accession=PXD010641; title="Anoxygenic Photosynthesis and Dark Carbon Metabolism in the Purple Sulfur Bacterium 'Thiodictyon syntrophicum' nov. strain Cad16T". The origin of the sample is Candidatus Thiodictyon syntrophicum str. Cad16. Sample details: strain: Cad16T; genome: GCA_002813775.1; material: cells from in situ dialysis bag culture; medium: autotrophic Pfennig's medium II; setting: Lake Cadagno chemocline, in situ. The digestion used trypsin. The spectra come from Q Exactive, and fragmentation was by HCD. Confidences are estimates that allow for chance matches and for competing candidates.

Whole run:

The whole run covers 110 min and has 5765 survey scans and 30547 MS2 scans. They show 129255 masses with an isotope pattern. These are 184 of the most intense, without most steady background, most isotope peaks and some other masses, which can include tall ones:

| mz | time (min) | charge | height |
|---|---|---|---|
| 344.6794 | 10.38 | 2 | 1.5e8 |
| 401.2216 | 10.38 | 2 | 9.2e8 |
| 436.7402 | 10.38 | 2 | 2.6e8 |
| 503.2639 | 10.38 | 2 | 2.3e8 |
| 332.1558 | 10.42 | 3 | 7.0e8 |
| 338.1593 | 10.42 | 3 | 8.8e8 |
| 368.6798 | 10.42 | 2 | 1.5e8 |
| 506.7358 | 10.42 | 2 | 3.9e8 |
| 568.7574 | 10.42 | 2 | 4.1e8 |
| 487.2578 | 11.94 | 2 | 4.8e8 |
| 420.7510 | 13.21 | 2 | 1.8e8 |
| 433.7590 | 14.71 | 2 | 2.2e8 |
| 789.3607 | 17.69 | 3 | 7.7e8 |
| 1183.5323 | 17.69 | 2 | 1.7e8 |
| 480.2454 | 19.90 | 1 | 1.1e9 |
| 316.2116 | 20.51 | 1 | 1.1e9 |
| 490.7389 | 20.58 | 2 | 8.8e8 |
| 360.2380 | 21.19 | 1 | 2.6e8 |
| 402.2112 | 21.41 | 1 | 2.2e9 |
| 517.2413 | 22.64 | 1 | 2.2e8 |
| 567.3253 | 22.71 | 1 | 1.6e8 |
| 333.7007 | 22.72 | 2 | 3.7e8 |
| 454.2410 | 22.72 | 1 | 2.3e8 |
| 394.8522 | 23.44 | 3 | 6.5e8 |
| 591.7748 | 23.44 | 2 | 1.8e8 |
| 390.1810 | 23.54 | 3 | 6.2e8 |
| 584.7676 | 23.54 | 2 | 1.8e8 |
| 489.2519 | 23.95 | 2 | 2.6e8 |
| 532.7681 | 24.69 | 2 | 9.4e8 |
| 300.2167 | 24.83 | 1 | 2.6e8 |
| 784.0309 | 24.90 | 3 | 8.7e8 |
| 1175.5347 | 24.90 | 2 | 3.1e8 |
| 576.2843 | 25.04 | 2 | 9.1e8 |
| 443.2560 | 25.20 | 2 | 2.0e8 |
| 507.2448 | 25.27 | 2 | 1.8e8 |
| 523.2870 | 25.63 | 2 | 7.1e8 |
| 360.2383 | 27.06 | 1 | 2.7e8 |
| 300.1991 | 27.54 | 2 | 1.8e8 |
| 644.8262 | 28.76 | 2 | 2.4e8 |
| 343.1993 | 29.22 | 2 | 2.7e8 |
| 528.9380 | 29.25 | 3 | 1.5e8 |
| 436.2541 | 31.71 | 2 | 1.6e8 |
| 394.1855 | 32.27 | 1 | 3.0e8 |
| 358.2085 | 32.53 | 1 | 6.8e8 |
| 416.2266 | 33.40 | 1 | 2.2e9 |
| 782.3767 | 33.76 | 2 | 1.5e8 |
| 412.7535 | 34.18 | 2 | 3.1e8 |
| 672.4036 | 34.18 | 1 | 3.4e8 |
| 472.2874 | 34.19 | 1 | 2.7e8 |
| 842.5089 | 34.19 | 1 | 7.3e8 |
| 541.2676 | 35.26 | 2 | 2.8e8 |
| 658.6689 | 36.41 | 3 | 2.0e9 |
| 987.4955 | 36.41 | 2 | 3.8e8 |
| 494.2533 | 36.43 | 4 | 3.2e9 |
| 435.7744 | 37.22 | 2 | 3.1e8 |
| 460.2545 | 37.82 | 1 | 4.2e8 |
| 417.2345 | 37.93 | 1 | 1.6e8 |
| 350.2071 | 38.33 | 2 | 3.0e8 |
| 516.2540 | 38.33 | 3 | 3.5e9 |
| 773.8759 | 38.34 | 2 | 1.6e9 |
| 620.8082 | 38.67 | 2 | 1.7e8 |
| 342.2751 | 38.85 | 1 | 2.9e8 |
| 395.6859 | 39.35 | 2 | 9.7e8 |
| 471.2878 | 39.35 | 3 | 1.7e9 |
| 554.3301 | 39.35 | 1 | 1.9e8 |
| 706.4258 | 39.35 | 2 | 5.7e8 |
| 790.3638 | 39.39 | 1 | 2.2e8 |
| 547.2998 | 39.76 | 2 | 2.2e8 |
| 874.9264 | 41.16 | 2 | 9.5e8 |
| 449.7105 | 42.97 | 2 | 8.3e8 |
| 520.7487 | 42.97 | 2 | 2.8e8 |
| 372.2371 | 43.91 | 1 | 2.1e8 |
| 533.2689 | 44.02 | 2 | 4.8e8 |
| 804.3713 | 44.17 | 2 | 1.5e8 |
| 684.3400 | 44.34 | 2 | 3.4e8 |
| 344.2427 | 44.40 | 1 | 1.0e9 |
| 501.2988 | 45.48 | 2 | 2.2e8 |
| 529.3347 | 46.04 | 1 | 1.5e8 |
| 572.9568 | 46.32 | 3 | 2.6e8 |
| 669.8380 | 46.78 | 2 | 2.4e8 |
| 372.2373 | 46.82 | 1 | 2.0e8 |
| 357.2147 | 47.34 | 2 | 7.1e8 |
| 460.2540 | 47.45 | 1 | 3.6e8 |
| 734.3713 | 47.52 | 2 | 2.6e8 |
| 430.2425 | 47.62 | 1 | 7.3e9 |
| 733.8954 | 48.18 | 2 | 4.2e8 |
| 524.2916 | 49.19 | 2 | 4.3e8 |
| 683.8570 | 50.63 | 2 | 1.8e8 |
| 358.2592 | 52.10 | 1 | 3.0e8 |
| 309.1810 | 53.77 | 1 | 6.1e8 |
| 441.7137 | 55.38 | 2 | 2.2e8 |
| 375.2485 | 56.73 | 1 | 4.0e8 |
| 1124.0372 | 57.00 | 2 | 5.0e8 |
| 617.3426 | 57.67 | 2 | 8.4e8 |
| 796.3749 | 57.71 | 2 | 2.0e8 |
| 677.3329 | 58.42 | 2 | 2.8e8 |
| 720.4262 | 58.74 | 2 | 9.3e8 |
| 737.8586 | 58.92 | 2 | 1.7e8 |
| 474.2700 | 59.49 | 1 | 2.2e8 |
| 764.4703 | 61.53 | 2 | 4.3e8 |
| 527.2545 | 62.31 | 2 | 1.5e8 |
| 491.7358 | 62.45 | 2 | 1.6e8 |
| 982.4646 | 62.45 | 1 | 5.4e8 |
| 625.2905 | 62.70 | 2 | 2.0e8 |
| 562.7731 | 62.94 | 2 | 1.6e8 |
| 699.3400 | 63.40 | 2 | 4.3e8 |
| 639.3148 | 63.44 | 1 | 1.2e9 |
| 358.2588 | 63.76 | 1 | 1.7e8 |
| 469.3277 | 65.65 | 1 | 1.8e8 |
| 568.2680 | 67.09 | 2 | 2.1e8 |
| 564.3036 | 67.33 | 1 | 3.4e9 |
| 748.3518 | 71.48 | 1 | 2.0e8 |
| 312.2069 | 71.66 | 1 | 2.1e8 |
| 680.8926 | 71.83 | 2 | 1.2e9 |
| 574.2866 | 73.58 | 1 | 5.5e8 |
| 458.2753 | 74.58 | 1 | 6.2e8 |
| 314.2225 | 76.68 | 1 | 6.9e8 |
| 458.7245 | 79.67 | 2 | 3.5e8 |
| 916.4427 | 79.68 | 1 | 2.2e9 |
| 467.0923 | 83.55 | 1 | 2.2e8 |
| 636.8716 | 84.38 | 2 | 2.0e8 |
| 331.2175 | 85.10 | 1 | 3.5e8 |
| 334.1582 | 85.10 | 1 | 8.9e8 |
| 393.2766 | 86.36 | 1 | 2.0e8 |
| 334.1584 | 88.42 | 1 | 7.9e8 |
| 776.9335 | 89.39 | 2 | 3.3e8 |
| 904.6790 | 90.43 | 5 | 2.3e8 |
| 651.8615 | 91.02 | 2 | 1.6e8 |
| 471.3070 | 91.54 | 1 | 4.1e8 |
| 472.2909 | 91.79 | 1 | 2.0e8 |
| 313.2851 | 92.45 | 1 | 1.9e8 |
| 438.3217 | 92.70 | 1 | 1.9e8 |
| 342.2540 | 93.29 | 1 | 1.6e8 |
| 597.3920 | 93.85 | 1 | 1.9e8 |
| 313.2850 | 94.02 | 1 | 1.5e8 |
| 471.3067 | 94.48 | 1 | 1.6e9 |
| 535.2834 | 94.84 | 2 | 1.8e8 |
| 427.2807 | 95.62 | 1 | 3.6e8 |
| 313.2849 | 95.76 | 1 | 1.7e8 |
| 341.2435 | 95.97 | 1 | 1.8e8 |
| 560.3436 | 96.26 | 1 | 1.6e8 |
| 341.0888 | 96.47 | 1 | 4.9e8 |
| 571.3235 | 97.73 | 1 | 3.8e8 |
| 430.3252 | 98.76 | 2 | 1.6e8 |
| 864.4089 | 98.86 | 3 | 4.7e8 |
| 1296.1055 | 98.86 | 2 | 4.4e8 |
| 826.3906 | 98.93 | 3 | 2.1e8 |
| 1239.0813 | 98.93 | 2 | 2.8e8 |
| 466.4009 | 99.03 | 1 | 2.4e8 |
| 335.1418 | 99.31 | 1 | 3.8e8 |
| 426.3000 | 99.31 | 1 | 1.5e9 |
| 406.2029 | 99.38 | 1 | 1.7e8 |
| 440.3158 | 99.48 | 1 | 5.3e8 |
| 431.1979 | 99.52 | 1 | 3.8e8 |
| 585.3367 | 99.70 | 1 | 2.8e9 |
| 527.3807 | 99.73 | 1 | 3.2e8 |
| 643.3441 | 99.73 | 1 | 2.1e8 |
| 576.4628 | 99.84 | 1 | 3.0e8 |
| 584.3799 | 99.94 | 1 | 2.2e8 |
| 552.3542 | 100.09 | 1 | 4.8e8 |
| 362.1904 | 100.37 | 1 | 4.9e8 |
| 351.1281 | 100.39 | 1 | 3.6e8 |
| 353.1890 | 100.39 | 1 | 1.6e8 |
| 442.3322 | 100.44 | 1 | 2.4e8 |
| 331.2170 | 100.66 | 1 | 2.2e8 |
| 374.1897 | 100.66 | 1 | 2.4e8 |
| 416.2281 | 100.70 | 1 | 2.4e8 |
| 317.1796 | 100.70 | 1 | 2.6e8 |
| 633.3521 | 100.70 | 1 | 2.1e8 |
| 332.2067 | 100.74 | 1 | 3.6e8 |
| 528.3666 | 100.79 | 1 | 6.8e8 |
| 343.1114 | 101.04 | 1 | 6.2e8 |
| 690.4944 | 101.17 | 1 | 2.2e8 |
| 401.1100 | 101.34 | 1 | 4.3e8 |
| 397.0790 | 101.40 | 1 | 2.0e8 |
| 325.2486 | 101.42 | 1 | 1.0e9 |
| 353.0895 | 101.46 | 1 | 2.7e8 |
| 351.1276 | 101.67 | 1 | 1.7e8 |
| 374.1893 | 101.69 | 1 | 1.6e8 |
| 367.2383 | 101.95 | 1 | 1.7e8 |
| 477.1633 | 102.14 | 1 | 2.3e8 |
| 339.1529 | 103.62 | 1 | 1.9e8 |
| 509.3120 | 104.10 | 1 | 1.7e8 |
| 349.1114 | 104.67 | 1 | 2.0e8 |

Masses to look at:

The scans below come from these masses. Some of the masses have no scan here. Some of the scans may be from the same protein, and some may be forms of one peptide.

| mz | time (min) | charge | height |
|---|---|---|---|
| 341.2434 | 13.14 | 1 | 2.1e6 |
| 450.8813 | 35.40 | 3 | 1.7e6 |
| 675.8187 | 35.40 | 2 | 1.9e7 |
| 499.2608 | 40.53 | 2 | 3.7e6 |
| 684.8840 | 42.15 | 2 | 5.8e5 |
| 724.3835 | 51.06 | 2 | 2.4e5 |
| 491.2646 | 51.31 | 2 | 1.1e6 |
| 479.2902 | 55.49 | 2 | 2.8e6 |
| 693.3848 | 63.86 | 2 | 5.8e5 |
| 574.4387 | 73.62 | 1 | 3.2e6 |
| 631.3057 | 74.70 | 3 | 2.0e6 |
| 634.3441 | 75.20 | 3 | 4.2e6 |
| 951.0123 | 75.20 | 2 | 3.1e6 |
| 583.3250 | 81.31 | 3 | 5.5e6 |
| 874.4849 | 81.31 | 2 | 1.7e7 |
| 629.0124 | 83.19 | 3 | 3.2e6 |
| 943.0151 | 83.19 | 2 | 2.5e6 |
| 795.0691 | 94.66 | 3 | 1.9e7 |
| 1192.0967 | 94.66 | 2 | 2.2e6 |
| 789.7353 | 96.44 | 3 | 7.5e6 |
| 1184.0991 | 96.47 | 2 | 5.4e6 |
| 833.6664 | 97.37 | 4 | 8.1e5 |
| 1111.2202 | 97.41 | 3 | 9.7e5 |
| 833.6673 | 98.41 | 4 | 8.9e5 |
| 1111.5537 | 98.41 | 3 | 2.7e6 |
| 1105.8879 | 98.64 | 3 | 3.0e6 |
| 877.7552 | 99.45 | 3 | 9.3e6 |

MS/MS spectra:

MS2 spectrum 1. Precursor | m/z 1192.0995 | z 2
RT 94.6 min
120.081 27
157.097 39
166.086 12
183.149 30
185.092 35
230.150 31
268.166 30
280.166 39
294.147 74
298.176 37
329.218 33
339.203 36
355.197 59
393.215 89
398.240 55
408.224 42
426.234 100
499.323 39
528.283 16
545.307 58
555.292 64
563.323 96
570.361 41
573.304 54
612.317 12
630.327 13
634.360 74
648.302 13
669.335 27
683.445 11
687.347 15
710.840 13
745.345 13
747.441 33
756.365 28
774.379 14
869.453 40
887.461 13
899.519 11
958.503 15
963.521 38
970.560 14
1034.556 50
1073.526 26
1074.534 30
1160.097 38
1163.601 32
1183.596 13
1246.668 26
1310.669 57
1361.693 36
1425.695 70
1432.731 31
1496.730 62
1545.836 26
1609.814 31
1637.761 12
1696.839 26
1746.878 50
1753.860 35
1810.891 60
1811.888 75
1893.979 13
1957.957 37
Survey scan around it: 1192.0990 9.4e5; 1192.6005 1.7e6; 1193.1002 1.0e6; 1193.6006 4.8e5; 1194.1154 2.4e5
Fragment annotation: imm. F at 120.08; a2 at 157.10; b2 at 185.09; y2-CH4SO at 230.15; PIG internal at 268.17; b3-H2O at 280.17; y2 at 294.15; b3 at 298.18; y3-CH4SO at 329.22; PIGA internal at 339.20; b4 at 355.20; y3 at 393.22; a5 at 398.24; b5-H2O at 408.22; b5 at 426.23; y5-CH4SO at 499.32; a6 at 545.31; b6-H2O at 555.29; y5 at 563.32; y6-CH4SO at 570.36; b6 at 573.30; b7-H2O at 612.32; b7 at 630.33; y6 at 634.36; b8-H2O at 669.34; y7-CH4SO at 683.45; b8 at 687.35; y7 at 747.44; b9-H2O at 756.37; b9 at 774.38; b10-H2O at 869.45; b10 at 887.46; y9-CH4SO at 899.52; b11 at 958.50; y9 at 963.52; y10-CH4SO at 970.56; y10 at 1034.56; b12 at 1073.53; b12 M+1 at 1074.53; precursor-CH4SO 2+ at 1160.10; y11 at 1163.60; y12-CH4SO at 1246.67; y12 at 1310.67; y13-CH4SO at 1361.69; y13 at 1425.70; y14-CH4SO at 1432.73; y14 at 1496.73; y15 at 1609.81; y16 at 1696.84; y17 at 1753.86; y18 at 1810.89; y18 M+1 at 1811.89; y19 at 1957.96
Putative IDs:
* SPIGAFGGSLADFEASELAGIVM[+15.9949]K [0.99]
From: Acetyl-CoA acetyltransferase (THSYN_06770, A0A2K8U520, Candidatus Thiodictyon)

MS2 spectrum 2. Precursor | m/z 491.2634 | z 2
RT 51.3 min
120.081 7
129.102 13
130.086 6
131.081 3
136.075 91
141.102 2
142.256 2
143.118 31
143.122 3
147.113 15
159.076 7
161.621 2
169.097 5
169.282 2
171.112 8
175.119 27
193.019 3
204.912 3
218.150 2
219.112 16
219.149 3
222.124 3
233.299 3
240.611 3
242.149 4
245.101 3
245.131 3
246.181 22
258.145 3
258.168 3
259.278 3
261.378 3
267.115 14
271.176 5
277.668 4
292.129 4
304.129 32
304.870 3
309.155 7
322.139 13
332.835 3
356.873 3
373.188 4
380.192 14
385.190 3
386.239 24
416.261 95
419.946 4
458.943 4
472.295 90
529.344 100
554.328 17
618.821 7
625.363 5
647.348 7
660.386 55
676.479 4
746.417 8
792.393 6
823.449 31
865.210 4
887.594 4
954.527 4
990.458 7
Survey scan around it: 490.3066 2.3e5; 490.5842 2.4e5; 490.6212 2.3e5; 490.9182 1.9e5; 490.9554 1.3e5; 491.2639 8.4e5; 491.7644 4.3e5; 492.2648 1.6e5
Fragment annotation: a2 at 131.08; imm. Y at 136.08; LG-CO internal at 143.12; b2 at 159.08; LG internal at 171.11; y1 at 175.12; LGA internal at 242.15; ML internal at 245.13; y2-NH3 at 271.18; b3-H2O at 304.13; b3 at 322.14; MLGA internal at 373.19; y4 at 416.26; y5 at 529.34; y6 at 660.39; y7 at 823.45
Putative IDs:
* GTYMLGALR [0.99]
From: Acetyl-CoA acetyltransferase (THSYN_06770, A0A2K8U520, Candidatus Thiodictyon)

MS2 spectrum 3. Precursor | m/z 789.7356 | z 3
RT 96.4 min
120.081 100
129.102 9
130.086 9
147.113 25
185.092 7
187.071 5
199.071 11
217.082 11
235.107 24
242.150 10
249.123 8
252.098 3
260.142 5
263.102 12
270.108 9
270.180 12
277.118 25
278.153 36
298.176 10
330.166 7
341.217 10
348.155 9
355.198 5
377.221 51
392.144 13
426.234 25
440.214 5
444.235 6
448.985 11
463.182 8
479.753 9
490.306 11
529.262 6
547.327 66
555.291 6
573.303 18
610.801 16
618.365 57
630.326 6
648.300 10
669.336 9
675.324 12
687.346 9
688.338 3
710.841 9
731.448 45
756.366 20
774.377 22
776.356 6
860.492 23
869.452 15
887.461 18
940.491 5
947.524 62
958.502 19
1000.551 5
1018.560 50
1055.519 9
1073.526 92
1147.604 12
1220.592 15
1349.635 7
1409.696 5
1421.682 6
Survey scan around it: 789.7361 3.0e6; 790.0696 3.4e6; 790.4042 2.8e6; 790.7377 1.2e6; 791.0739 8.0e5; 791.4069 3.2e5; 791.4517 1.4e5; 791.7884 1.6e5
Relative to scan 1, this peptide measures about 16.00 Da lighter. Recurring here: scan 1's b5, b6, b7, b8, b9, b10, b11 and b12. Moved by the same mass: scan 1's y2 to 278.15, y3 to 377.22, y5 to 547.33, y6 to 618.37, y7 to 731.45.
Fragment annotation: imm. F at 120.08; y1-H2O at 129.10; y1-NH3 at 130.09; y1 at 147.11; b2 at 185.09; AD internal at 187.07; SE-H2O internal at 199.07; SE internal at 217.08; DF-CO internal at 235.11; IGA internal at 242.15; FE-CO internal at 249.12; y2-H2O at 260.14; DF internal at 263.10; a3 at 270.18; FE internal at 277.12; y2 at 278.15; b3 at 298.18; SEL internal at 330.17; AGIV internal at 341.22; FEA internal at 348.16; b4 at 355.20; y3 at 377.22; DFE internal at 392.14; b5 at 426.23; ADFE internal at 463.18; y4 at 490.31; y5 at 547.33; b6-H2O at 555.29; b6 at 573.30; y6 at 618.37; b7 at 630.33; b8-H2O at 669.34; b8 at 687.35; y7 at 731.45; b9-H2O at 756.37; b9 at 774.38; y8 at 860.49; b10 at 887.46; b11-H2O at 940.49; y9 at 947.52; b11 at 958.50; y10-H2O at 1000.55; y10 at 1018.56; b12-H2O at 1055.52; b12 at 1073.53; y11 at 1147.60; b13 at 1220.59; b14 at 1349.64; y13 at 1409.70
Putative IDs:
* SPIGAFGGSLADFEASELAGIVMK [0.90]
* PSIGAFGGSLADFEASELAGIVMK [0.10]
From: Acetyl-CoA acetyltransferase (THSYN_06770, A0A2K8U520, Candidatus Thiodictyon)

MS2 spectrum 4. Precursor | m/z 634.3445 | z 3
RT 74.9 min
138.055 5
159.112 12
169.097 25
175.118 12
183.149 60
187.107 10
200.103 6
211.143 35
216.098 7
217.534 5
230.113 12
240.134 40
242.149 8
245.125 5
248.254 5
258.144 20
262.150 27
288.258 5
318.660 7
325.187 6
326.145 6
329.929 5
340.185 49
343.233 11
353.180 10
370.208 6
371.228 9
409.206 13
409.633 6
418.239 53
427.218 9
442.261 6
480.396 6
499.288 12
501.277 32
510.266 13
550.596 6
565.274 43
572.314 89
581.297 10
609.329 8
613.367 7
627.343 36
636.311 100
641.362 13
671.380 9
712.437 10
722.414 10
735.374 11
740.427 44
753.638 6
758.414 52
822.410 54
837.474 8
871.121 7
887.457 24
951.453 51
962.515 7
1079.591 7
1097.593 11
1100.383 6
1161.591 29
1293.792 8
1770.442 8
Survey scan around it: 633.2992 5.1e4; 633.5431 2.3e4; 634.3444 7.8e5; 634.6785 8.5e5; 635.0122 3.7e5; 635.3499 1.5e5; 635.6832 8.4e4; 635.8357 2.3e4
Fragment annotation: a2 at 159.11; b2-H2O at 169.10; y1 at 175.12; LP-CO internal at 183.15; b2 at 187.11; QA internal at 200.10; LP internal at 211.14; b3-H2O at 240.13; IQ internal at 242.15; y2-NH3 at 245.13; b3 at 258.14; y2 at 262.15; y6 2+ at 318.66; PIE internal at 340.19; a4 at 343.23; IQAG internal at 370.21; b4 at 371.23; y4 at 418.24; PIES internal at 427.22; b5 at 499.29; y5-CH4SO at 501.28; y5 at 565.27; y6-CH4SO at 572.31; y11 2+ at 581.30; b7-H2O at 609.33; b7 at 627.34; y6 at 636.31; y7-CH4SO at 671.38; a8 at 712.44; b8-H2O at 722.41; y7 at 735.37; b8 at 740.43; y8-CH4SO at 758.41; y8 at 822.41; b9 at 837.47; y9-CH4SO at 887.46; y9 at 951.45; y11-CH4SO at 1097.59; y11 at 1161.59
Putative IDs:
* VSAIQAGLPIESVAM[+15.9949]GVSR [0.99]
From: Acetyl-CoA acetyltransferase (THSYN_06770, A0A2K8U520, Candidatus Thiodictyon)

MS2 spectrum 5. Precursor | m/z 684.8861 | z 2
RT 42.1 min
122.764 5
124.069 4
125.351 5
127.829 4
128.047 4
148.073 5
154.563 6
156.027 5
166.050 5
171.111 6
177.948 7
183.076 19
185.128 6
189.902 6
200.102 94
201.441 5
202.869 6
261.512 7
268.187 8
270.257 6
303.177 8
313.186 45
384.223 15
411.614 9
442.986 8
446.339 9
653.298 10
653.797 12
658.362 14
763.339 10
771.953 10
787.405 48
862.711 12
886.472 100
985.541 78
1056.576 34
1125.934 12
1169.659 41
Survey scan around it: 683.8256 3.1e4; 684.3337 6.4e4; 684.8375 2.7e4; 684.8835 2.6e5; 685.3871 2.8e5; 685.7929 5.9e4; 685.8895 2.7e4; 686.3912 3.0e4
Fragment annotation: AV internal at 171.11; b2-NH3 at 183.08; LA internal at 185.13; b2 at 200.10; y3 at 303.18; b3 at 313.19; b4 at 384.22; y6 at 658.36; y7 at 787.41; y8 at 886.47; y9 at 985.54; y10 at 1056.58; y11 at 1169.66
Putative IDs:
* AQLAVVEVQQGAR [0.99]
From: Uncharacterized protein (THSYN_06145, A0A2K8U6A8, Candidatus Thiodictyon)

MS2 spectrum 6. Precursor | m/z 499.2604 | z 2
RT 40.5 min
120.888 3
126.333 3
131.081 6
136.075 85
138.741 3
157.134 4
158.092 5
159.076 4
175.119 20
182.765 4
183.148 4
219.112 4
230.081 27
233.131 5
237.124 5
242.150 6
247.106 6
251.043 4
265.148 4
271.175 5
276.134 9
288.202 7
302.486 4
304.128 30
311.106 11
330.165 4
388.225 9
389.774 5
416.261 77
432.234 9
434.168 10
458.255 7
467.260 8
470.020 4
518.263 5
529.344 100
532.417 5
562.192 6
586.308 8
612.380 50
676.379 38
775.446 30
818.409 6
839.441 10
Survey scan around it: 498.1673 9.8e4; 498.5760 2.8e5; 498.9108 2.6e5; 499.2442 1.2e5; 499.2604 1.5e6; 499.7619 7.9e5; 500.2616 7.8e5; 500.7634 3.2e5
Against scan 2, the neutral mass is about 15.99 Da heavier. Recurring here: scan 2's b2, y1, y4 and y5. Moved by the same mass: scan 2's y6 to 676.38, y7 to 839.44.
Fragment annotation: a2 at 131.08; imm. Y at 136.08; y1-NH3 at 158.09; b2 at 159.08; y1 at 175.12; LGA internal at 242.15; y2-NH3 at 271.18; y2 at 288.20; b3-H2O at 304.13; YM[+15.9949] internal at 311.11; y4 at 416.26; precursor-CH4SO 2+ at 467.26; b5-CH4SO at 518.26; y5 at 529.34; y6-CH4SO at 612.38; y6 at 676.38; y7-CH4SO at 775.45; y7 at 839.44
Putative IDs:
* GTYM[+15.9949]LGALR [0.99]
From: Acetyl-CoA acetyltransferase (THSYN_06770, A0A2K8U520, Candidatus Thiodictyon)

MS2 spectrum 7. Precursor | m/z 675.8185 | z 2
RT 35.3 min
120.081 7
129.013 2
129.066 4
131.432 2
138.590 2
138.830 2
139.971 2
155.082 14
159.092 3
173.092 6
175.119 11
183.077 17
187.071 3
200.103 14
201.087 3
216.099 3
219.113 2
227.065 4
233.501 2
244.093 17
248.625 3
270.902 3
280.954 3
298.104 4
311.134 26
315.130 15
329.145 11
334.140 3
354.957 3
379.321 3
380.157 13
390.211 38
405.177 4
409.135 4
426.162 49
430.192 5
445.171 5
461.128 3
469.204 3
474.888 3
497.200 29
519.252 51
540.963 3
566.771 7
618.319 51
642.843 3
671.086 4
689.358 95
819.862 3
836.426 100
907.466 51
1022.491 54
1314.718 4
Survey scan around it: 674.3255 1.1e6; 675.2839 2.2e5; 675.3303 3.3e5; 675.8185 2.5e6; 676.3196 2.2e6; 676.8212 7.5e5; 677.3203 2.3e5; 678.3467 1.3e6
Fragment annotation: imm. F at 120.08; a2 at 173.09; y1 at 175.12; b2-H2O at 183.08; DA internal at 187.07; AQ internal at 200.10; b2 at 201.09; SQ internal at 216.10; AF internal at 219.11; QD internal at 244.09; b3-H2O at 311.13; AQD internal at 315.13; b3 at 329.15; DAF internal at 334.14; y3 at 390.21; DAFA internal at 405.18; b4-H2O at 426.16; b5-H2O at 497.20; y4 at 519.25; y10-H2O 2+ at 566.77; y5 at 618.32; y6 at 689.36; y7 at 836.43; y8 at 907.47; y9 at 1022.49
Putative IDs:
* EAQDAFAVESQR [0.99]
From: Acetyl-CoA acetyltransferase (THSYN_06770, A0A2K8U520, Candidatus Thiodictyon)

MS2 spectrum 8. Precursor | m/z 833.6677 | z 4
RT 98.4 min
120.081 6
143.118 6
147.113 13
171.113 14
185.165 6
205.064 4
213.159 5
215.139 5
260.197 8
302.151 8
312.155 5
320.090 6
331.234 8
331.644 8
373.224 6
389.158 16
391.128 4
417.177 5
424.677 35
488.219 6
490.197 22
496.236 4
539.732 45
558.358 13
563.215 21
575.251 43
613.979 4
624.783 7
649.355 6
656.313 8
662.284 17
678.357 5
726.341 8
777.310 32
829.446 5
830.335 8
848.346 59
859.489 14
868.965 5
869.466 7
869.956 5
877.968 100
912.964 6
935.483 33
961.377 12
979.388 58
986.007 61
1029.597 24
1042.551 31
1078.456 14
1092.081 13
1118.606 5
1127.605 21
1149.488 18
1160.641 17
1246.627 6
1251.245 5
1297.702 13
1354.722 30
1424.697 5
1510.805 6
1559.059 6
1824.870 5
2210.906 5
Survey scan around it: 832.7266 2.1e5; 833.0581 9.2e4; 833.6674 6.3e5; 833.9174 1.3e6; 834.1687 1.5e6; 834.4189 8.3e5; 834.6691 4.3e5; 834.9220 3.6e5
Fragment annotation: imm. F at 120.08; AV-CO internal at 143.12; y1 at 147.11; AV internal at 171.11; VL-CO internal at 185.17; b2 at 205.06; VL internal at 213.16; LT internal at 215.14; y2 at 260.20; AMV internal at 302.15; b3 at 320.09; y3 at 331.23; DPFG internal at 417.18; y5 at 558.36; b6 at 563.22; y12 2+ at 649.36; b7 at 662.28; b8 at 777.31; y16 2+ at 829.45; b9-H2O at 830.34; b9 at 848.35; y8 at 859.49; y17-H2O 2+ at 868.97; y17-H2O 2+ M+1 at 869.47; y17 2+ at 877.97; y18 2+ at 935.48; b10-H2O at 961.38; b10 at 979.39; y19 2+ at 986.01; y10 at 1029.60; y20 2+ at 1042.55; b11 at 1078.46; y21 2+ at 1092.08; y22-H2O 2+ at 1118.61; y22 2+ at 1127.61; b12 at 1149.49; y11 at 1160.64; y12 at 1297.70; y13 at 1354.72; y15 at 1510.81
Putative IDs:
* M[+15.9949]GDTAAVDAMVAVLTDPFGVGHMGITAENLAIK [0.99]
From: Acetyl-CoA acetyltransferase (THSYN_06770, A0A2K8U520, Candidatus Thiodictyon)

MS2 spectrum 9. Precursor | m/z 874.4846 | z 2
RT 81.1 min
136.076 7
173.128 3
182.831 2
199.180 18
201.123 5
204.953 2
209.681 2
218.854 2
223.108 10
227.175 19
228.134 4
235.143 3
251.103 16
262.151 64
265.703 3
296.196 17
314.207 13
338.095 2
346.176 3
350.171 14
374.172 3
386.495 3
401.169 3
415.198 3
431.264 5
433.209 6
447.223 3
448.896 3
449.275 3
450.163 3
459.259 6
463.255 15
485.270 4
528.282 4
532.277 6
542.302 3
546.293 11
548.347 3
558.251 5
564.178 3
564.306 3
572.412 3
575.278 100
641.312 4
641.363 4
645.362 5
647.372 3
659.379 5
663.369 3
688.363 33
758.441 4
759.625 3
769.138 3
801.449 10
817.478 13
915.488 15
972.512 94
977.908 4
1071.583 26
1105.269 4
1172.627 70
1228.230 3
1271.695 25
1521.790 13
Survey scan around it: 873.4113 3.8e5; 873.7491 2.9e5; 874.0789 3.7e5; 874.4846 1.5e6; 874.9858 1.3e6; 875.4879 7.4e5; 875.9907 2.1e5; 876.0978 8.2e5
Fragment annotation: imm. Y at 136.08; IS-CO internal at 173.13; a2 at 199.18; IS internal at 201.12; SY-CO internal at 223.11; b2 at 227.18; NI internal at 228.13; SY internal at 251.10; y2 at 262.15; b3-H2O at 296.20; b3 at 314.21; SYV internal at 350.17; PTDS internal at 401.17; b4-H2O at 459.26; ISYV internal at 463.26; y5-NH3 at 558.25; y5 at 575.28; b6-H2O at 659.38; y6 at 688.36; b7-H2O at 758.44; y7 at 801.45; y8 at 915.49; y9 at 972.51; y10 at 1071.58; y11 at 1172.63; y12 at 1271.70; y14 at 1521.79
Putative IDs:
* LISYVTVGNIIPTDSR [0.99]
From: Acetyl-CoA acetyltransferase (THSYN_06770, A0A2K8U520, Candidatus Thiodictyon)

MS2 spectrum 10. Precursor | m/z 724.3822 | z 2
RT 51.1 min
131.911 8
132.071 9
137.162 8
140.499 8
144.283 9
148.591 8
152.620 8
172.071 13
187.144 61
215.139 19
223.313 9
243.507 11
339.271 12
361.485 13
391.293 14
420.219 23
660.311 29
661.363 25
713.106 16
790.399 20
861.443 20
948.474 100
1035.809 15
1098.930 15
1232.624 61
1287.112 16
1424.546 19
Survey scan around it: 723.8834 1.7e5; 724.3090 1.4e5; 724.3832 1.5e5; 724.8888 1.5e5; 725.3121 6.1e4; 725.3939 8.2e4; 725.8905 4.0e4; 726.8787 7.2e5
Fragment annotation: GN internal at 172.07; a2 at 187.14; b2 at 215.14; y4 at 420.22; y6 at 661.36; y7 at 790.40; y8 at 861.44; y9 at 948.47; y12 at 1232.62
Putative IDs:
* TIGNLSAELQSSAR as its M+1 isotope [0.90]
From: Uncharacterized protein (THSYN_06145, A0A2K8U6A8, Candidatus Thiodictyon)

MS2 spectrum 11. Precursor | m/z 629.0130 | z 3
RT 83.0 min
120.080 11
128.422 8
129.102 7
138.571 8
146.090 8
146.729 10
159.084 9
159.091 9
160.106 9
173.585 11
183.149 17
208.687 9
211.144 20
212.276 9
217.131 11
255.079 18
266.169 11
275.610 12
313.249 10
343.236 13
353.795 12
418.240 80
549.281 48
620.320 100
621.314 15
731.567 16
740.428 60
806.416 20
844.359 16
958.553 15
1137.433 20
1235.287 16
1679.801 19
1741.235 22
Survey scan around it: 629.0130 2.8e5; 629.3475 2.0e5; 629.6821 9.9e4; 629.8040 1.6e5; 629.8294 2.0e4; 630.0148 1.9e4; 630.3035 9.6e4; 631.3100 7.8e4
Against scan 4, the neutral mass is about 15.99 Da lighter. Recurring here: that scan's b8 and y4. Shifted by that mass: scan 4's y5 to 549.28, y6 to 620.32, y8 to 806.42.
Fragment annotation: LP-CO internal at 183.15; LP internal at 211.14; y4 at 418.24; y5 at 549.28; y6 at 620.32; b8 at 740.43; y8 at 806.42
Putative IDs:
* VSAIQAGLPIESVAMGVSR [0.90]
From: Acetyl-CoA acetyltransferase (THSYN_06770, A0A2K8U520, Candidatus Thiodictyon)

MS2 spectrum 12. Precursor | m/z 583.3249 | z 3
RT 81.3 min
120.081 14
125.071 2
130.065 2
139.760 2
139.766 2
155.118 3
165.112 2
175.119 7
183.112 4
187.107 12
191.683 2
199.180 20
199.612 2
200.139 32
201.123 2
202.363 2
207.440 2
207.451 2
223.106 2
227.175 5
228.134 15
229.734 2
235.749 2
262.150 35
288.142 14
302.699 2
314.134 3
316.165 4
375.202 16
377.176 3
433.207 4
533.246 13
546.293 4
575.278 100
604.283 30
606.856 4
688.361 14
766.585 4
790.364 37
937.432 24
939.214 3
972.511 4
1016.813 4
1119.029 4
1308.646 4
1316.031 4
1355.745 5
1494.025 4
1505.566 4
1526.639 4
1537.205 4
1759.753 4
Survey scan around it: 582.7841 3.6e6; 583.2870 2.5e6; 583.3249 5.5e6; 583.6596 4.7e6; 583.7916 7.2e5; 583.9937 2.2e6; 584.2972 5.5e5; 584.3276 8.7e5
Same neutral mass as scan 9, at another charge and at about the same time. The peaks in common include scan 9's b2, y2, y5, y6 and y9.
Fragment annotation: y1 at 175.12; IS-H2O internal at 183.11; a2 at 199.18; NI-CO internal at 200.14; IS internal at 201.12; b2 at 227.18; NI internal at 228.13; y2 at 262.15; y5 2+ at 288.14; PTD internal at 314.13; y3 at 377.18; y5 at 575.28; y6 at 688.36; y9 at 972.51
Putative IDs:
* LISYVTVGNIIPTDSR [0.90]
From: Acetyl-CoA acetyltransferase (THSYN_06770, A0A2K8U520, Candidatus Thiodictyon)

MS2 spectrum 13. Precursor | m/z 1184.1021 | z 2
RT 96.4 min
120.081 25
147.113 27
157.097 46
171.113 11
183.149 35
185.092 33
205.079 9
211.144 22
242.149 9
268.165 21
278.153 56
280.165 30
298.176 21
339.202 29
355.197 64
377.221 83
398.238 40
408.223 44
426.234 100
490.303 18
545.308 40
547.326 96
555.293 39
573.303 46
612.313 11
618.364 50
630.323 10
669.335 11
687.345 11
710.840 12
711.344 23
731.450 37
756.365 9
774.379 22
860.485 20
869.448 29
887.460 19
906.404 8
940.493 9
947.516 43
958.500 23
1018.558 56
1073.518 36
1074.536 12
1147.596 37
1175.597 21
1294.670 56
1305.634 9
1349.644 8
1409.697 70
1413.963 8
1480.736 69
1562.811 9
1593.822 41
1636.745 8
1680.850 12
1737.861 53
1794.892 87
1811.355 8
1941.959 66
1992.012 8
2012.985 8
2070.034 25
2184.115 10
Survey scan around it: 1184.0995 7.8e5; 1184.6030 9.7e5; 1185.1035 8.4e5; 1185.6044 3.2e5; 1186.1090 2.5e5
Same neutral mass as scan 3, at another charge and at about the same time. The peaks in common include scan 3's y5, y6, y7, y8, y9, y10, y11 and y13.
Fragment annotation: imm. F at 120.08; y1 at 147.11; a2 at 157.10; IG internal at 171.11; PI-CO internal at 183.15; b2 at 185.09; PI internal at 211.14; IGA internal at 242.15; PIG internal at 268.17; y2 at 278.15; b3-H2O at 280.17; b3 at 298.18; PIGA internal at 339.20; b4 at 355.20; y3 at 377.22; a5 at 398.24; b5-H2O at 408.22; b5 at 426.23; y4 at 490.30; a6 at 545.31; y5 at 547.33; b6-H2O at 555.29; b6 at 573.30; b7-H2O at 612.31; y6 at 618.36; b7 at 630.32; b8-H2O at 669.34; b8 at 687.35; y7 at 731.45; b9-H2O at 756.37; b9 at 774.38; y8 at 860.49; b10 at 887.46; b11-H2O at 940.49; y9 at 947.52; b11 at 958.50; y10 at 1018.56; b12 at 1073.52; y11 at 1147.60; y12 at 1294.67; b14 at 1349.64; y13 at 1409.70; y14 at 1480.74; y15 at 1593.82; b17 at 1636.75; y16 at 1680.85; y17 at 1737.86; y18 at 1794.89; y19 at 1941.96; y20 at 2012.99; y21 at 2070.03
Putative IDs:
* SPIGAFGGSLADFEASELAGIVMK [0.99]
From: Acetyl-CoA acetyltransferase (THSYN_06770, A0A2K8U520, Candidatus Thiodictyon)

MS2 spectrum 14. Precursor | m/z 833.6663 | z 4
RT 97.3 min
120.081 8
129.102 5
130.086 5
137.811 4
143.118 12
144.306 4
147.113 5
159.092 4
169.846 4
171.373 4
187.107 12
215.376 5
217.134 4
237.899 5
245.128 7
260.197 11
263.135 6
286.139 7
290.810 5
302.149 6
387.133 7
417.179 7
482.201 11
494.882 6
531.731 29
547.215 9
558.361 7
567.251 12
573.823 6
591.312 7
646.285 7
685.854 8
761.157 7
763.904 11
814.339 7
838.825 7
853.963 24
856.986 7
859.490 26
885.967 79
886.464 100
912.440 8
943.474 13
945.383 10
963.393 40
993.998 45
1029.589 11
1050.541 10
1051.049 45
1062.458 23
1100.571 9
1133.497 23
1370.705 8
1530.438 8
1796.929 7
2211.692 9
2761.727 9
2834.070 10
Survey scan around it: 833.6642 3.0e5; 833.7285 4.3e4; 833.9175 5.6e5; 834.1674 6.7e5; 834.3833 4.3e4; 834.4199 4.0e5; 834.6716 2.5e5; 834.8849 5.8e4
Same precursor as scan 8. A modification may sit on another residue here, which would move the fragments between the two sites. The peaks in common include scan 8's y1, y2, y5, y8 and y10.
Fragment annotation: imm. F at 120.08; y1-H2O at 129.10; y1-NH3 at 130.09; y1 at 147.11; PF-CO internal at 217.13; PF internal at 245.13; y2 at 260.20; AVD internal at 286.14; PFG internal at 302.15; b4-H2O at 387.13; VDAM internal at 417.18; b6 at 547.22; y5 at 558.36; b7 at 646.29; y13 2+ at 685.85; y15 2+ at 763.90; b9-H2O at 814.34; y17-CH4SO 2+ at 853.96; y8 at 859.49; y17 2+ at 885.97; y17 2+ M+1 at 886.46; y18 2+ at 943.47; b10-H2O at 945.38; b10 at 963.39; y19 2+ at 994.00; y10 at 1029.59; y20 2+ at 1050.54; b11 at 1062.46; b12 at 1133.50; y13 at 1370.71
Putative IDs:
* MGDTAAVDAMVAVLTDPFGVGHM[+15.9949]GITAENLAIK [0.99]
From: Acetyl-CoA acetyltransferase (THSYN_06770, A0A2K8U520, Candidatus Thiodictyon)

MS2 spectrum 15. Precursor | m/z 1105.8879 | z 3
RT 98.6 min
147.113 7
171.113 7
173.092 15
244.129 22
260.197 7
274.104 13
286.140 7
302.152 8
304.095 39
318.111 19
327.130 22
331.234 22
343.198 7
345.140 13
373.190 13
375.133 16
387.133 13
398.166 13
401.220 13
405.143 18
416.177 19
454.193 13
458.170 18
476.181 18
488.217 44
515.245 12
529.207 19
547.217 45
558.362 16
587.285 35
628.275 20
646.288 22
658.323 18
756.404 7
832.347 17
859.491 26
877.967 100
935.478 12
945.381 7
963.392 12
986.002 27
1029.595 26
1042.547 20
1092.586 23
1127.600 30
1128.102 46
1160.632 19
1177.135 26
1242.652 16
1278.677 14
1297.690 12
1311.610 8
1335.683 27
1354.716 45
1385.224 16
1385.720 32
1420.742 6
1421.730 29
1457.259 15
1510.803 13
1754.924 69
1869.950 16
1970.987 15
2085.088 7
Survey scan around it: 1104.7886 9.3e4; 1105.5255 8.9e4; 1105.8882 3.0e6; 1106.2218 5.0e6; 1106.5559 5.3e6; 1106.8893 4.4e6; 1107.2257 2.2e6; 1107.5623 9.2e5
Against scan 14, this peptide measures about 15.99 Da lighter. Recurring here: scan 14's b6, b7, b10, y1, y2, y5, y8 and y10. Moved by the same mass, divided by the ion's charge: that scan's y13 to 1354.72, y17 2+ to 877.97, y18 2+ to 935.48, y19 2+ to 986.00, y20 2+ to 1042.55.
Fragment annotation: y1 at 147.11; AV internal at 171.11; TA internal at 173.09; TAA internal at 244.13; y2 at 260.20; GDT internal at 274.10; AVD internal at 286.14; AMV internal at 302.15; b3 at 304.10; DAM internal at 318.11; y3 at 331.23; TAAV internal at 343.20; GDTA internal at 345.14; AMVA internal at 373.19; b4-H2O at 387.13; MVAV internal at 401.22; b4 at 405.14; TAEN internal at 416.18; b5-H2O at 458.17; b5 at 476.18; b6-H2O at 529.21; b6 at 547.22; y5 at 558.36; b7-H2O at 628.28; b7 at 646.29; b9 at 832.35; y8 at 859.49; y17 2+ at 877.97; y18 2+ at 935.48; b10-H2O at 945.38; b10 at 963.39; y19 2+ at 986.00; y10 at 1029.60; y20 2+ at 1042.55; y22 2+ at 1127.60; y22 2+ M+1 at 1128.10; y11 at 1160.63; y23 2+ at 1177.14; y24 2+ at 1242.65; y12 at 1297.69; y26 2+ at 1335.68; y13 at 1354.72; y27 2+ at 1385.22; y27 2+ M+1 at 1385.72; y28 2+ at 1420.74; y15 at 1510.80; y17 at 1754.92; y18 at 1869.95; y19 at 1970.99
Putative IDs:
* MGDTAAVDAMVAVLTDPFGVGHMGITAENLAIK [0.99]
From: Acetyl-CoA acetyltransferase (THSYN_06770, A0A2K8U520, Candidatus Thiodictyon)

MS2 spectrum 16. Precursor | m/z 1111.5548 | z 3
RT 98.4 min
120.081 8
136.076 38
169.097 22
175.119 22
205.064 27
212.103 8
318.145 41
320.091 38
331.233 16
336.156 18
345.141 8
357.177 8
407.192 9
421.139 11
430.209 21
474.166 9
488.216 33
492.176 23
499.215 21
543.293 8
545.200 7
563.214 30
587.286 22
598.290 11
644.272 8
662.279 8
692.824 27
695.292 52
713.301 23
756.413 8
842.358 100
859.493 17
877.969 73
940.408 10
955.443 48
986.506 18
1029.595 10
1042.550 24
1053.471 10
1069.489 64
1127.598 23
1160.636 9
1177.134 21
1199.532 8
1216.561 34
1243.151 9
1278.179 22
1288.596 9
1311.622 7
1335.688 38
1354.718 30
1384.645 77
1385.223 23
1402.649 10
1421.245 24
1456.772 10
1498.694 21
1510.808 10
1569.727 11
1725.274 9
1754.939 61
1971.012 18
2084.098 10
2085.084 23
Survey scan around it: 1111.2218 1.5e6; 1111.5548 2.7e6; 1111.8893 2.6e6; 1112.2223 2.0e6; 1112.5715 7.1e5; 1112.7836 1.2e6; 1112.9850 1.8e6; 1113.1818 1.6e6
Fragment annotation: imm. F at 120.08; b2 at 205.06; b3 at 320.09; y3 at 331.23; GDTA internal at 345.14; ENL internal at 357.18; b4 at 421.14; b5-H2O at 474.17; b5 at 492.18; b6-CH4SO at 499.22; b6-H2O at 545.20; b6 at 563.21; b7-H2O at 644.27; b7 at 662.28; y8 at 859.49; y17 2+ at 877.97; y10 at 1029.60; y20 2+ at 1042.55; y22 2+ at 1127.60; y11 at 1160.64; y23 2+ at 1177.13; y25 2+ at 1278.18; y26 2+ at 1335.69; y13 at 1354.72; y27 2+ at 1385.22; y15 at 1510.81; y17 at 1754.94; y19 at 1971.01; y20 at 2084.10; y20 M+1 at 2085.08
Putative IDs:
* M[+15.9949]GDTAAVDAMVAVLTDPFGVGHMGITAENLAIK as its M+1 isotope [0.99]
From: Acetyl-CoA acetyltransferase (THSYN_06770, A0A2K8U520, Candidatus Thiodictyon)

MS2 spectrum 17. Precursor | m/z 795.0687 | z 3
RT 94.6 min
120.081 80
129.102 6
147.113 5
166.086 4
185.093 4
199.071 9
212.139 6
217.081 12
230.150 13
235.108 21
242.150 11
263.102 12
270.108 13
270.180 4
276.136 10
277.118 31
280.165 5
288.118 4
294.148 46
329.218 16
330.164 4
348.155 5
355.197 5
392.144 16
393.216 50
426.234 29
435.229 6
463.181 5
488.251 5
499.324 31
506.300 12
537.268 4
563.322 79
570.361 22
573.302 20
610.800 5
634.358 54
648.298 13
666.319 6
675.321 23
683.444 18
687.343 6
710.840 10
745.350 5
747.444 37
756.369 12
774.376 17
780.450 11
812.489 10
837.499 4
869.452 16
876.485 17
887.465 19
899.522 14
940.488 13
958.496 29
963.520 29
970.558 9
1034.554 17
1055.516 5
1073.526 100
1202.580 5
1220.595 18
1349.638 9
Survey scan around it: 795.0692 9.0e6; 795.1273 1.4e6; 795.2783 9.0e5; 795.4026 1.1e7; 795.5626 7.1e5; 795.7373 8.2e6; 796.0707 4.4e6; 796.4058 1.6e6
The same neutral mass as scan 1, at another charge and at about the same time. The peaks in common include scan 1's b12, y2, y3, y5, y6, y7, y9 and y10.
Fragment annotation: imm. F at 120.08; y1-H2O at 129.10; y1 at 147.11; b2 at 185.09; SE-H2O internal at 199.07; SE internal at 217.08; y2-CH4SO at 230.15; DF-CO internal at 235.11; IGA internal at 242.15; DF internal at 263.10; EAS-H2O internal at 270.11; a3 at 270.18; y2-H2O at 276.14; FE internal at 277.12; b3-H2O at 280.17; EAS internal at 288.12; y2 at 294.15; y3-CH4SO at 329.22; SEL internal at 330.16; FEA internal at 348.16; b4 at 355.20; DFE internal at 392.14; y3 at 393.22; b5 at 426.23; ADFE internal at 463.18; y5-CH4SO at 499.32; y4 at 506.30; y5 at 563.32; y6-CH4SO at 570.36; b6 at 573.30; y6 at 634.36; y7-CH4SO at 683.44; b8 at 687.34; y7 at 747.44; b9-H2O at 756.37; b9 at 774.38; y8-CH4SO at 812.49; b10-H2O at 869.45; y8 at 876.49; b10 at 887.47; y9-CH4SO at 899.52; b11-H2O at 940.49; b11 at 958.50; y9 at 963.52; y10-CH4SO at 970.56; y10 at 1034.55; b12-H2O at 1055.52; b12 at 1073.53; b13-H2O at 1202.58; b13 at 1220.60; b14 at 1349.64
Putative IDs:
* SPIGAFGGSLADFEASELAGIVM[+15.9949]K [0.95]
From: Acetyl-CoA acetyltransferase (THSYN_06770, A0A2K8U520, Candidatus Thiodictyon)

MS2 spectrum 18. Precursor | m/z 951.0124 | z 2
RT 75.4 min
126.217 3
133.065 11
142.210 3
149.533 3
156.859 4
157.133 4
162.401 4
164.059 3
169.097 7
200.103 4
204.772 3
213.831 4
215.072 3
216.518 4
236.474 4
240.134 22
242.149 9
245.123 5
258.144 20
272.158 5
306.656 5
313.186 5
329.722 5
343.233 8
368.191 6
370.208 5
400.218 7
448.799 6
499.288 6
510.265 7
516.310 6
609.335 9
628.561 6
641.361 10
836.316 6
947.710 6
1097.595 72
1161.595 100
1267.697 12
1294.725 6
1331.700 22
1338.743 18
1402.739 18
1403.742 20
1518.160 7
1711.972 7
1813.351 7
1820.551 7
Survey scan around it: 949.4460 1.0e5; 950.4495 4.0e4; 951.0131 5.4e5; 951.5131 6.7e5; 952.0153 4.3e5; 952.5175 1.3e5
The same neutral mass as scan 4, at another charge and at about the same time. Shared peaks include that scan's b3, b5 and y11.
Fragment annotation: b2-H2O at 169.10; b3-H2O at 240.13; AGL internal at 242.15; y2-NH3 at 245.12; b3 at 258.14; AIQ internal at 313.19; IQAG internal at 370.21; SAIQ internal at 400.22; b5 at 499.29; b7-H2O at 609.34; y11-CH4SO at 1097.60; y11 at 1161.60; y13-CH4SO at 1267.70; y13 at 1331.70; y14-CH4SO at 1338.74; y14 at 1402.74; y14 M+1 at 1403.74
Putative IDs:
* VSAIQAGLPIESVAM[+15.9949]GVSR [0.60]
From: Acetyl-CoA acetyltransferase (THSYN_06770, A0A2K8U520, Candidatus Thiodictyon), if the peptide is right

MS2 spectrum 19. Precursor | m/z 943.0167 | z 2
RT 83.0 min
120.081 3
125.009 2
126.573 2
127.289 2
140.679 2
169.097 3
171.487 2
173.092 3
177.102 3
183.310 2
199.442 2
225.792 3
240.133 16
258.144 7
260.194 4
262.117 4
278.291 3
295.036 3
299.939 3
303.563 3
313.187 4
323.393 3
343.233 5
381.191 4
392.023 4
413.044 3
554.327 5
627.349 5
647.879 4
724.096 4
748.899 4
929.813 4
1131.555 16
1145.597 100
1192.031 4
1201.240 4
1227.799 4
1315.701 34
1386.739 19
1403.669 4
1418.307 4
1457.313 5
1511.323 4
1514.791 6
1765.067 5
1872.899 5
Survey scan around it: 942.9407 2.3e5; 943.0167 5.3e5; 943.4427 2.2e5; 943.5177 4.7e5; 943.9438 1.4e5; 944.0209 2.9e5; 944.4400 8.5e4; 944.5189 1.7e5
Against scan 4, the neutral mass is about 15.99 Da lighter. Recurring here: scan 4's b3 and b7. Moved by the same mass: that scan's y11 to 1145.60.
Fragment annotation: b2-H2O at 169.10; b3-H2O at 240.13; b3 at 258.14; AIQ internal at 313.19; b7 at 627.35; y15-H2O 2+ at 748.90; y11 at 1145.60; y13 at 1315.70; y14 at 1386.74; y15 at 1514.79
Putative IDs:
* VSAIQAGLPIESVAMGVSR [0.90]
From: Acetyl-CoA acetyltransferase (THSYN_06770, A0A2K8U520, Candidatus Thiodictyon)

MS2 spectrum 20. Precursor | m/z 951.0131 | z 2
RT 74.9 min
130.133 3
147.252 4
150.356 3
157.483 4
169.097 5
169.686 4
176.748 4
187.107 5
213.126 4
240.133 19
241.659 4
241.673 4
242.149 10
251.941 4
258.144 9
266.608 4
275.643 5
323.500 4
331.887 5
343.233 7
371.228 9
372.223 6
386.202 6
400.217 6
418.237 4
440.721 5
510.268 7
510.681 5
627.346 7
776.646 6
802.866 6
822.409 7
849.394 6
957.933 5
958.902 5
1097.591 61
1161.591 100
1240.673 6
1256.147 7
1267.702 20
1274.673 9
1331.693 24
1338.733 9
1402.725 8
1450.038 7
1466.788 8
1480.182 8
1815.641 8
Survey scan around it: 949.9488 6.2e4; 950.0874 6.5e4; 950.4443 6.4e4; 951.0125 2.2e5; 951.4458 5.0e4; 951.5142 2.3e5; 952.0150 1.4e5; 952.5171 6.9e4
Same neutral mass as scan 4, in a different charge state and at about the same time. Shared peaks include scan 4's b2, b3, b4, b7, y4, y8 and y11.
Fragment annotation: b2-H2O at 169.10; b2 at 187.11; b3-H2O at 240.13; IQ internal at 242.15; b3 at 258.14; a4 at 343.23; b4 at 371.23; SAIQ internal at 400.22; y4 at 418.24; b7 at 627.35; y8 at 822.41; y11-CH4SO at 1097.59; y11 at 1161.59; y13-CH4SO at 1267.70; y12 at 1274.67; y13 at 1331.69; y14-CH4SO at 1338.73; y14 at 1402.73; y15-CH4SO at 1466.79
Putative IDs:
* VSAIQAGLPIESVAM[+15.9949]GVSR [0.99]
From: Acetyl-CoA acetyltransferase (THSYN_06770, A0A2K8U520, Candidatus Thiodictyon)

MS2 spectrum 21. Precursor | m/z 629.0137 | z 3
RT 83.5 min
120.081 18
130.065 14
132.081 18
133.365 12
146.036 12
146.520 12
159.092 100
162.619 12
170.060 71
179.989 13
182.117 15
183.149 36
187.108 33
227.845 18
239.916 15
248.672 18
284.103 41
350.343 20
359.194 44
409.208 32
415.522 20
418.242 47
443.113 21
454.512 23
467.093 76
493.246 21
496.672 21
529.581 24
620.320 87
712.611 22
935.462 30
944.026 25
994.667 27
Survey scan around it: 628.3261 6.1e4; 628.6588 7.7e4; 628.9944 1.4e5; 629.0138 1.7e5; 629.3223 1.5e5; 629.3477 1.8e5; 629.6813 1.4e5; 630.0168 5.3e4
Compared with scan 4, the neutral mass is about 15.99 Da lighter. Shared peaks include that scan's b2 and y4. Shifted by that mass: scan 4's y6 to 620.32, y9 to 935.46.
Fragment annotation: b2 at 187.11; y4 at 418.24; y6 at 620.32; y9 at 935.46
Putative IDs:
* VSAIQAGLPIESVAMGVSR [0.60]
From: Acetyl-CoA acetyltransferase (THSYN_06770, A0A2K8U520, Candidatus Thiodictyon), if the peptide is right

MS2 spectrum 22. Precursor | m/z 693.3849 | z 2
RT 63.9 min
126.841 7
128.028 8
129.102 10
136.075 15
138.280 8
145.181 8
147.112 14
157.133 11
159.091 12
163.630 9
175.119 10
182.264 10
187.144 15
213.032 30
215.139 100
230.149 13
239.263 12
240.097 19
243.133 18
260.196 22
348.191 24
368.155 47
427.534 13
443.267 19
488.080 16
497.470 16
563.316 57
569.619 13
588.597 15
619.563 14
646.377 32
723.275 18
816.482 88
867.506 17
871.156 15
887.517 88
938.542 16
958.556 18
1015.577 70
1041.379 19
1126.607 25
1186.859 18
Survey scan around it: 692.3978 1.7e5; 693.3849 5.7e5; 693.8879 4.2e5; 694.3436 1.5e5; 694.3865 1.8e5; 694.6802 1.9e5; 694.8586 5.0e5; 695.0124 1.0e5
Fragment annotation: y1-H2O at 129.10; y1 at 147.11; a2 at 215.14; b2 at 243.13; y2 at 260.20; y12-H2O 2+ at 563.32; y6 at 646.38; y8 at 816.48; y9 at 887.52; y10 at 958.56; y11 at 1015.58; y12-NH3 at 1126.61
Putative IDs:
* LEQGAAGLSLADLK [0.99]
From: Uncharacterized protein (THSYN_06145, A0A2K8U6A8, Candidatus Thiodictyon)

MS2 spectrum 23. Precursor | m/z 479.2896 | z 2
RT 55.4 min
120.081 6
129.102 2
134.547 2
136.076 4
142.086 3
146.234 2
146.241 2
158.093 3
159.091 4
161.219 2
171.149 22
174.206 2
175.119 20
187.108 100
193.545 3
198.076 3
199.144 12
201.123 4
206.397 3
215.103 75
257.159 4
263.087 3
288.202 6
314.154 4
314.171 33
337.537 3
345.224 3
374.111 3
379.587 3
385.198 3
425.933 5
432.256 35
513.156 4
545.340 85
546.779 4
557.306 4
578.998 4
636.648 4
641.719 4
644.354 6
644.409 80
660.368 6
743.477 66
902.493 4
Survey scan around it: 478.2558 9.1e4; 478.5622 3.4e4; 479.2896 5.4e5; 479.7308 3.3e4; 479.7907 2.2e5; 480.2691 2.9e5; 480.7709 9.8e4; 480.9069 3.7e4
Fragment annotation: y1-NH3 at 158.09; VV-CO internal at 171.15; y1 at 175.12; a2 at 187.11; VV internal at 199.14; LS internal at 201.12; b2 at 215.10; y2-NH3 at 257.16; b3 at 314.17; y3 at 345.22; y4 at 432.26; y5 at 545.34; y6 at 644.41; y7 at 743.48
Putative IDs:
* DVVVLSAVR [0.99]
From: Acetyl-CoA acetyltransferase (THSYN_06770, A0A2K8U520, Candidatus Thiodictyon)

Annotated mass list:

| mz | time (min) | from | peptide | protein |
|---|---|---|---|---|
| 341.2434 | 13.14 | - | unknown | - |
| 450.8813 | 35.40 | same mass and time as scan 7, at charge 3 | EAQDAFAVESQR | Acetyl-CoA acetyltransferase (A0A2K8U520) |
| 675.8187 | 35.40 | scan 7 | EAQDAFAVESQR | Acetyl-CoA acetyltransferase (A0A2K8U520) |
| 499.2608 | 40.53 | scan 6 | GTYM[+15.9949]LGALR | Acetyl-CoA acetyltransferase (A0A2K8U520) |
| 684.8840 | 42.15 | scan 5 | AQLAVVEVQQGAR | Uncharacterized protein (A0A2K8U6A8) |
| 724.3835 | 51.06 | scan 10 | TIGNLSAELQSSAR as its M+1 isotope | Uncharacterized protein (A0A2K8U6A8) |
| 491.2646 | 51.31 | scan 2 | GTYMLGALR | Acetyl-CoA acetyltransferase (A0A2K8U520) |
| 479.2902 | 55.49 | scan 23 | DVVVLSAVR | Acetyl-CoA acetyltransferase (A0A2K8U520) |
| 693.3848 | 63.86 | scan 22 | LEQGAAGLSLADLK | Uncharacterized protein (A0A2K8U6A8) |
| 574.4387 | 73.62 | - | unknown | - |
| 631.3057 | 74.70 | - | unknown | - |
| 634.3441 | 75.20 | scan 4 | VSAIQAGLPIESVAM[+15.9949]GVSR | Acetyl-CoA acetyltransferase (A0A2K8U520) |
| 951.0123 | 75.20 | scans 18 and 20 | VSAIQAGLPIESVAM[+15.9949]GVSR | Acetyl-CoA acetyltransferase (A0A2K8U520) |
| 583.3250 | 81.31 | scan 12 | LISYVTVGNIIPTDSR | Acetyl-CoA acetyltransferase (A0A2K8U520) |
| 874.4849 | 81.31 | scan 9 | LISYVTVGNIIPTDSR | Acetyl-CoA acetyltransferase (A0A2K8U520) |
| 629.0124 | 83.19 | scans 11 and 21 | VSAIQAGLPIESVAMGVSR | Acetyl-CoA acetyltransferase (A0A2K8U520) |
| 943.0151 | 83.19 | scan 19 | VSAIQAGLPIESVAMGVSR | Acetyl-CoA acetyltransferase (A0A2K8U520) |
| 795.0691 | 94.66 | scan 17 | SPIGAFGGSLADFEASELAGIVM[+15.9949]K | Acetyl-CoA acetyltransferase (A0A2K8U520) |
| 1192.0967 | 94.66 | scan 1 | SPIGAFGGSLADFEASELAGIVM[+15.9949]K | Acetyl-CoA acetyltransferase (A0A2K8U520) |
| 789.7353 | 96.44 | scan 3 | SPIGAFGGSLADFEASELAGIVMK | Acetyl-CoA acetyltransferase (A0A2K8U520) |
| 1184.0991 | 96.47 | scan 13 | SPIGAFGGSLADFEASELAGIVMK | Acetyl-CoA acetyltransferase (A0A2K8U520) |
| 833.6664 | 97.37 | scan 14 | MGDTAAVDAMVAVLTDPFGVGHM[+15.9949]GITAENLAIK | Acetyl-CoA acetyltransferase (A0A2K8U520) |
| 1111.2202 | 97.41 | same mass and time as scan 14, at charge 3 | MGDTAAVDAMVAVLTDPFGVGHM[+15.9949]GITAENLAIK | Acetyl-CoA acetyltransferase (A0A2K8U520) |
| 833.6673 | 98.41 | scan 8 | M[+15.9949]GDTAAVDAMVAVLTDPFGVGHMGITAENLAIK | Acetyl-CoA acetyltransferase (A0A2K8U520) |
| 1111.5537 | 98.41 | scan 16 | M[+15.9949]GDTAAVDAMVAVLTDPFGVGHMGITAENLAIK as its M+1 isotope | Acetyl-CoA acetyltransferase (A0A2K8U520) |
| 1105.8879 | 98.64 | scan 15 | MGDTAAVDAMVAVLTDPFGVGHMGITAENLAIK | Acetyl-CoA acetyltransferase (A0A2K8U520) |
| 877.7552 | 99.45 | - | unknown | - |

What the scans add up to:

- Scans 1, 2, 3, 4, 6, 7, 8, 9, 11, 12, 13, 14, 15, 16, 17, 19, 20 and 23: 7 peptides of Acetyl-CoA acetyltransferase (THSYN_06770, A0A2K8U520, Candidatus Thiodictyon). These scans cover residues 4-36, 48-63, 70-88, 123-131, 136-168 and 174-185 of its 394 residues. Scans 18 and 21 may belong here too.
- Scans 5, 10 and 22: 3 peptides of Uncharacterized protein (THSYN_06145, A0A2K8U6A8, Candidatus Thiodictyon). These scans cover residues 62-75, 263-275 and 313-326 of its 493 residues.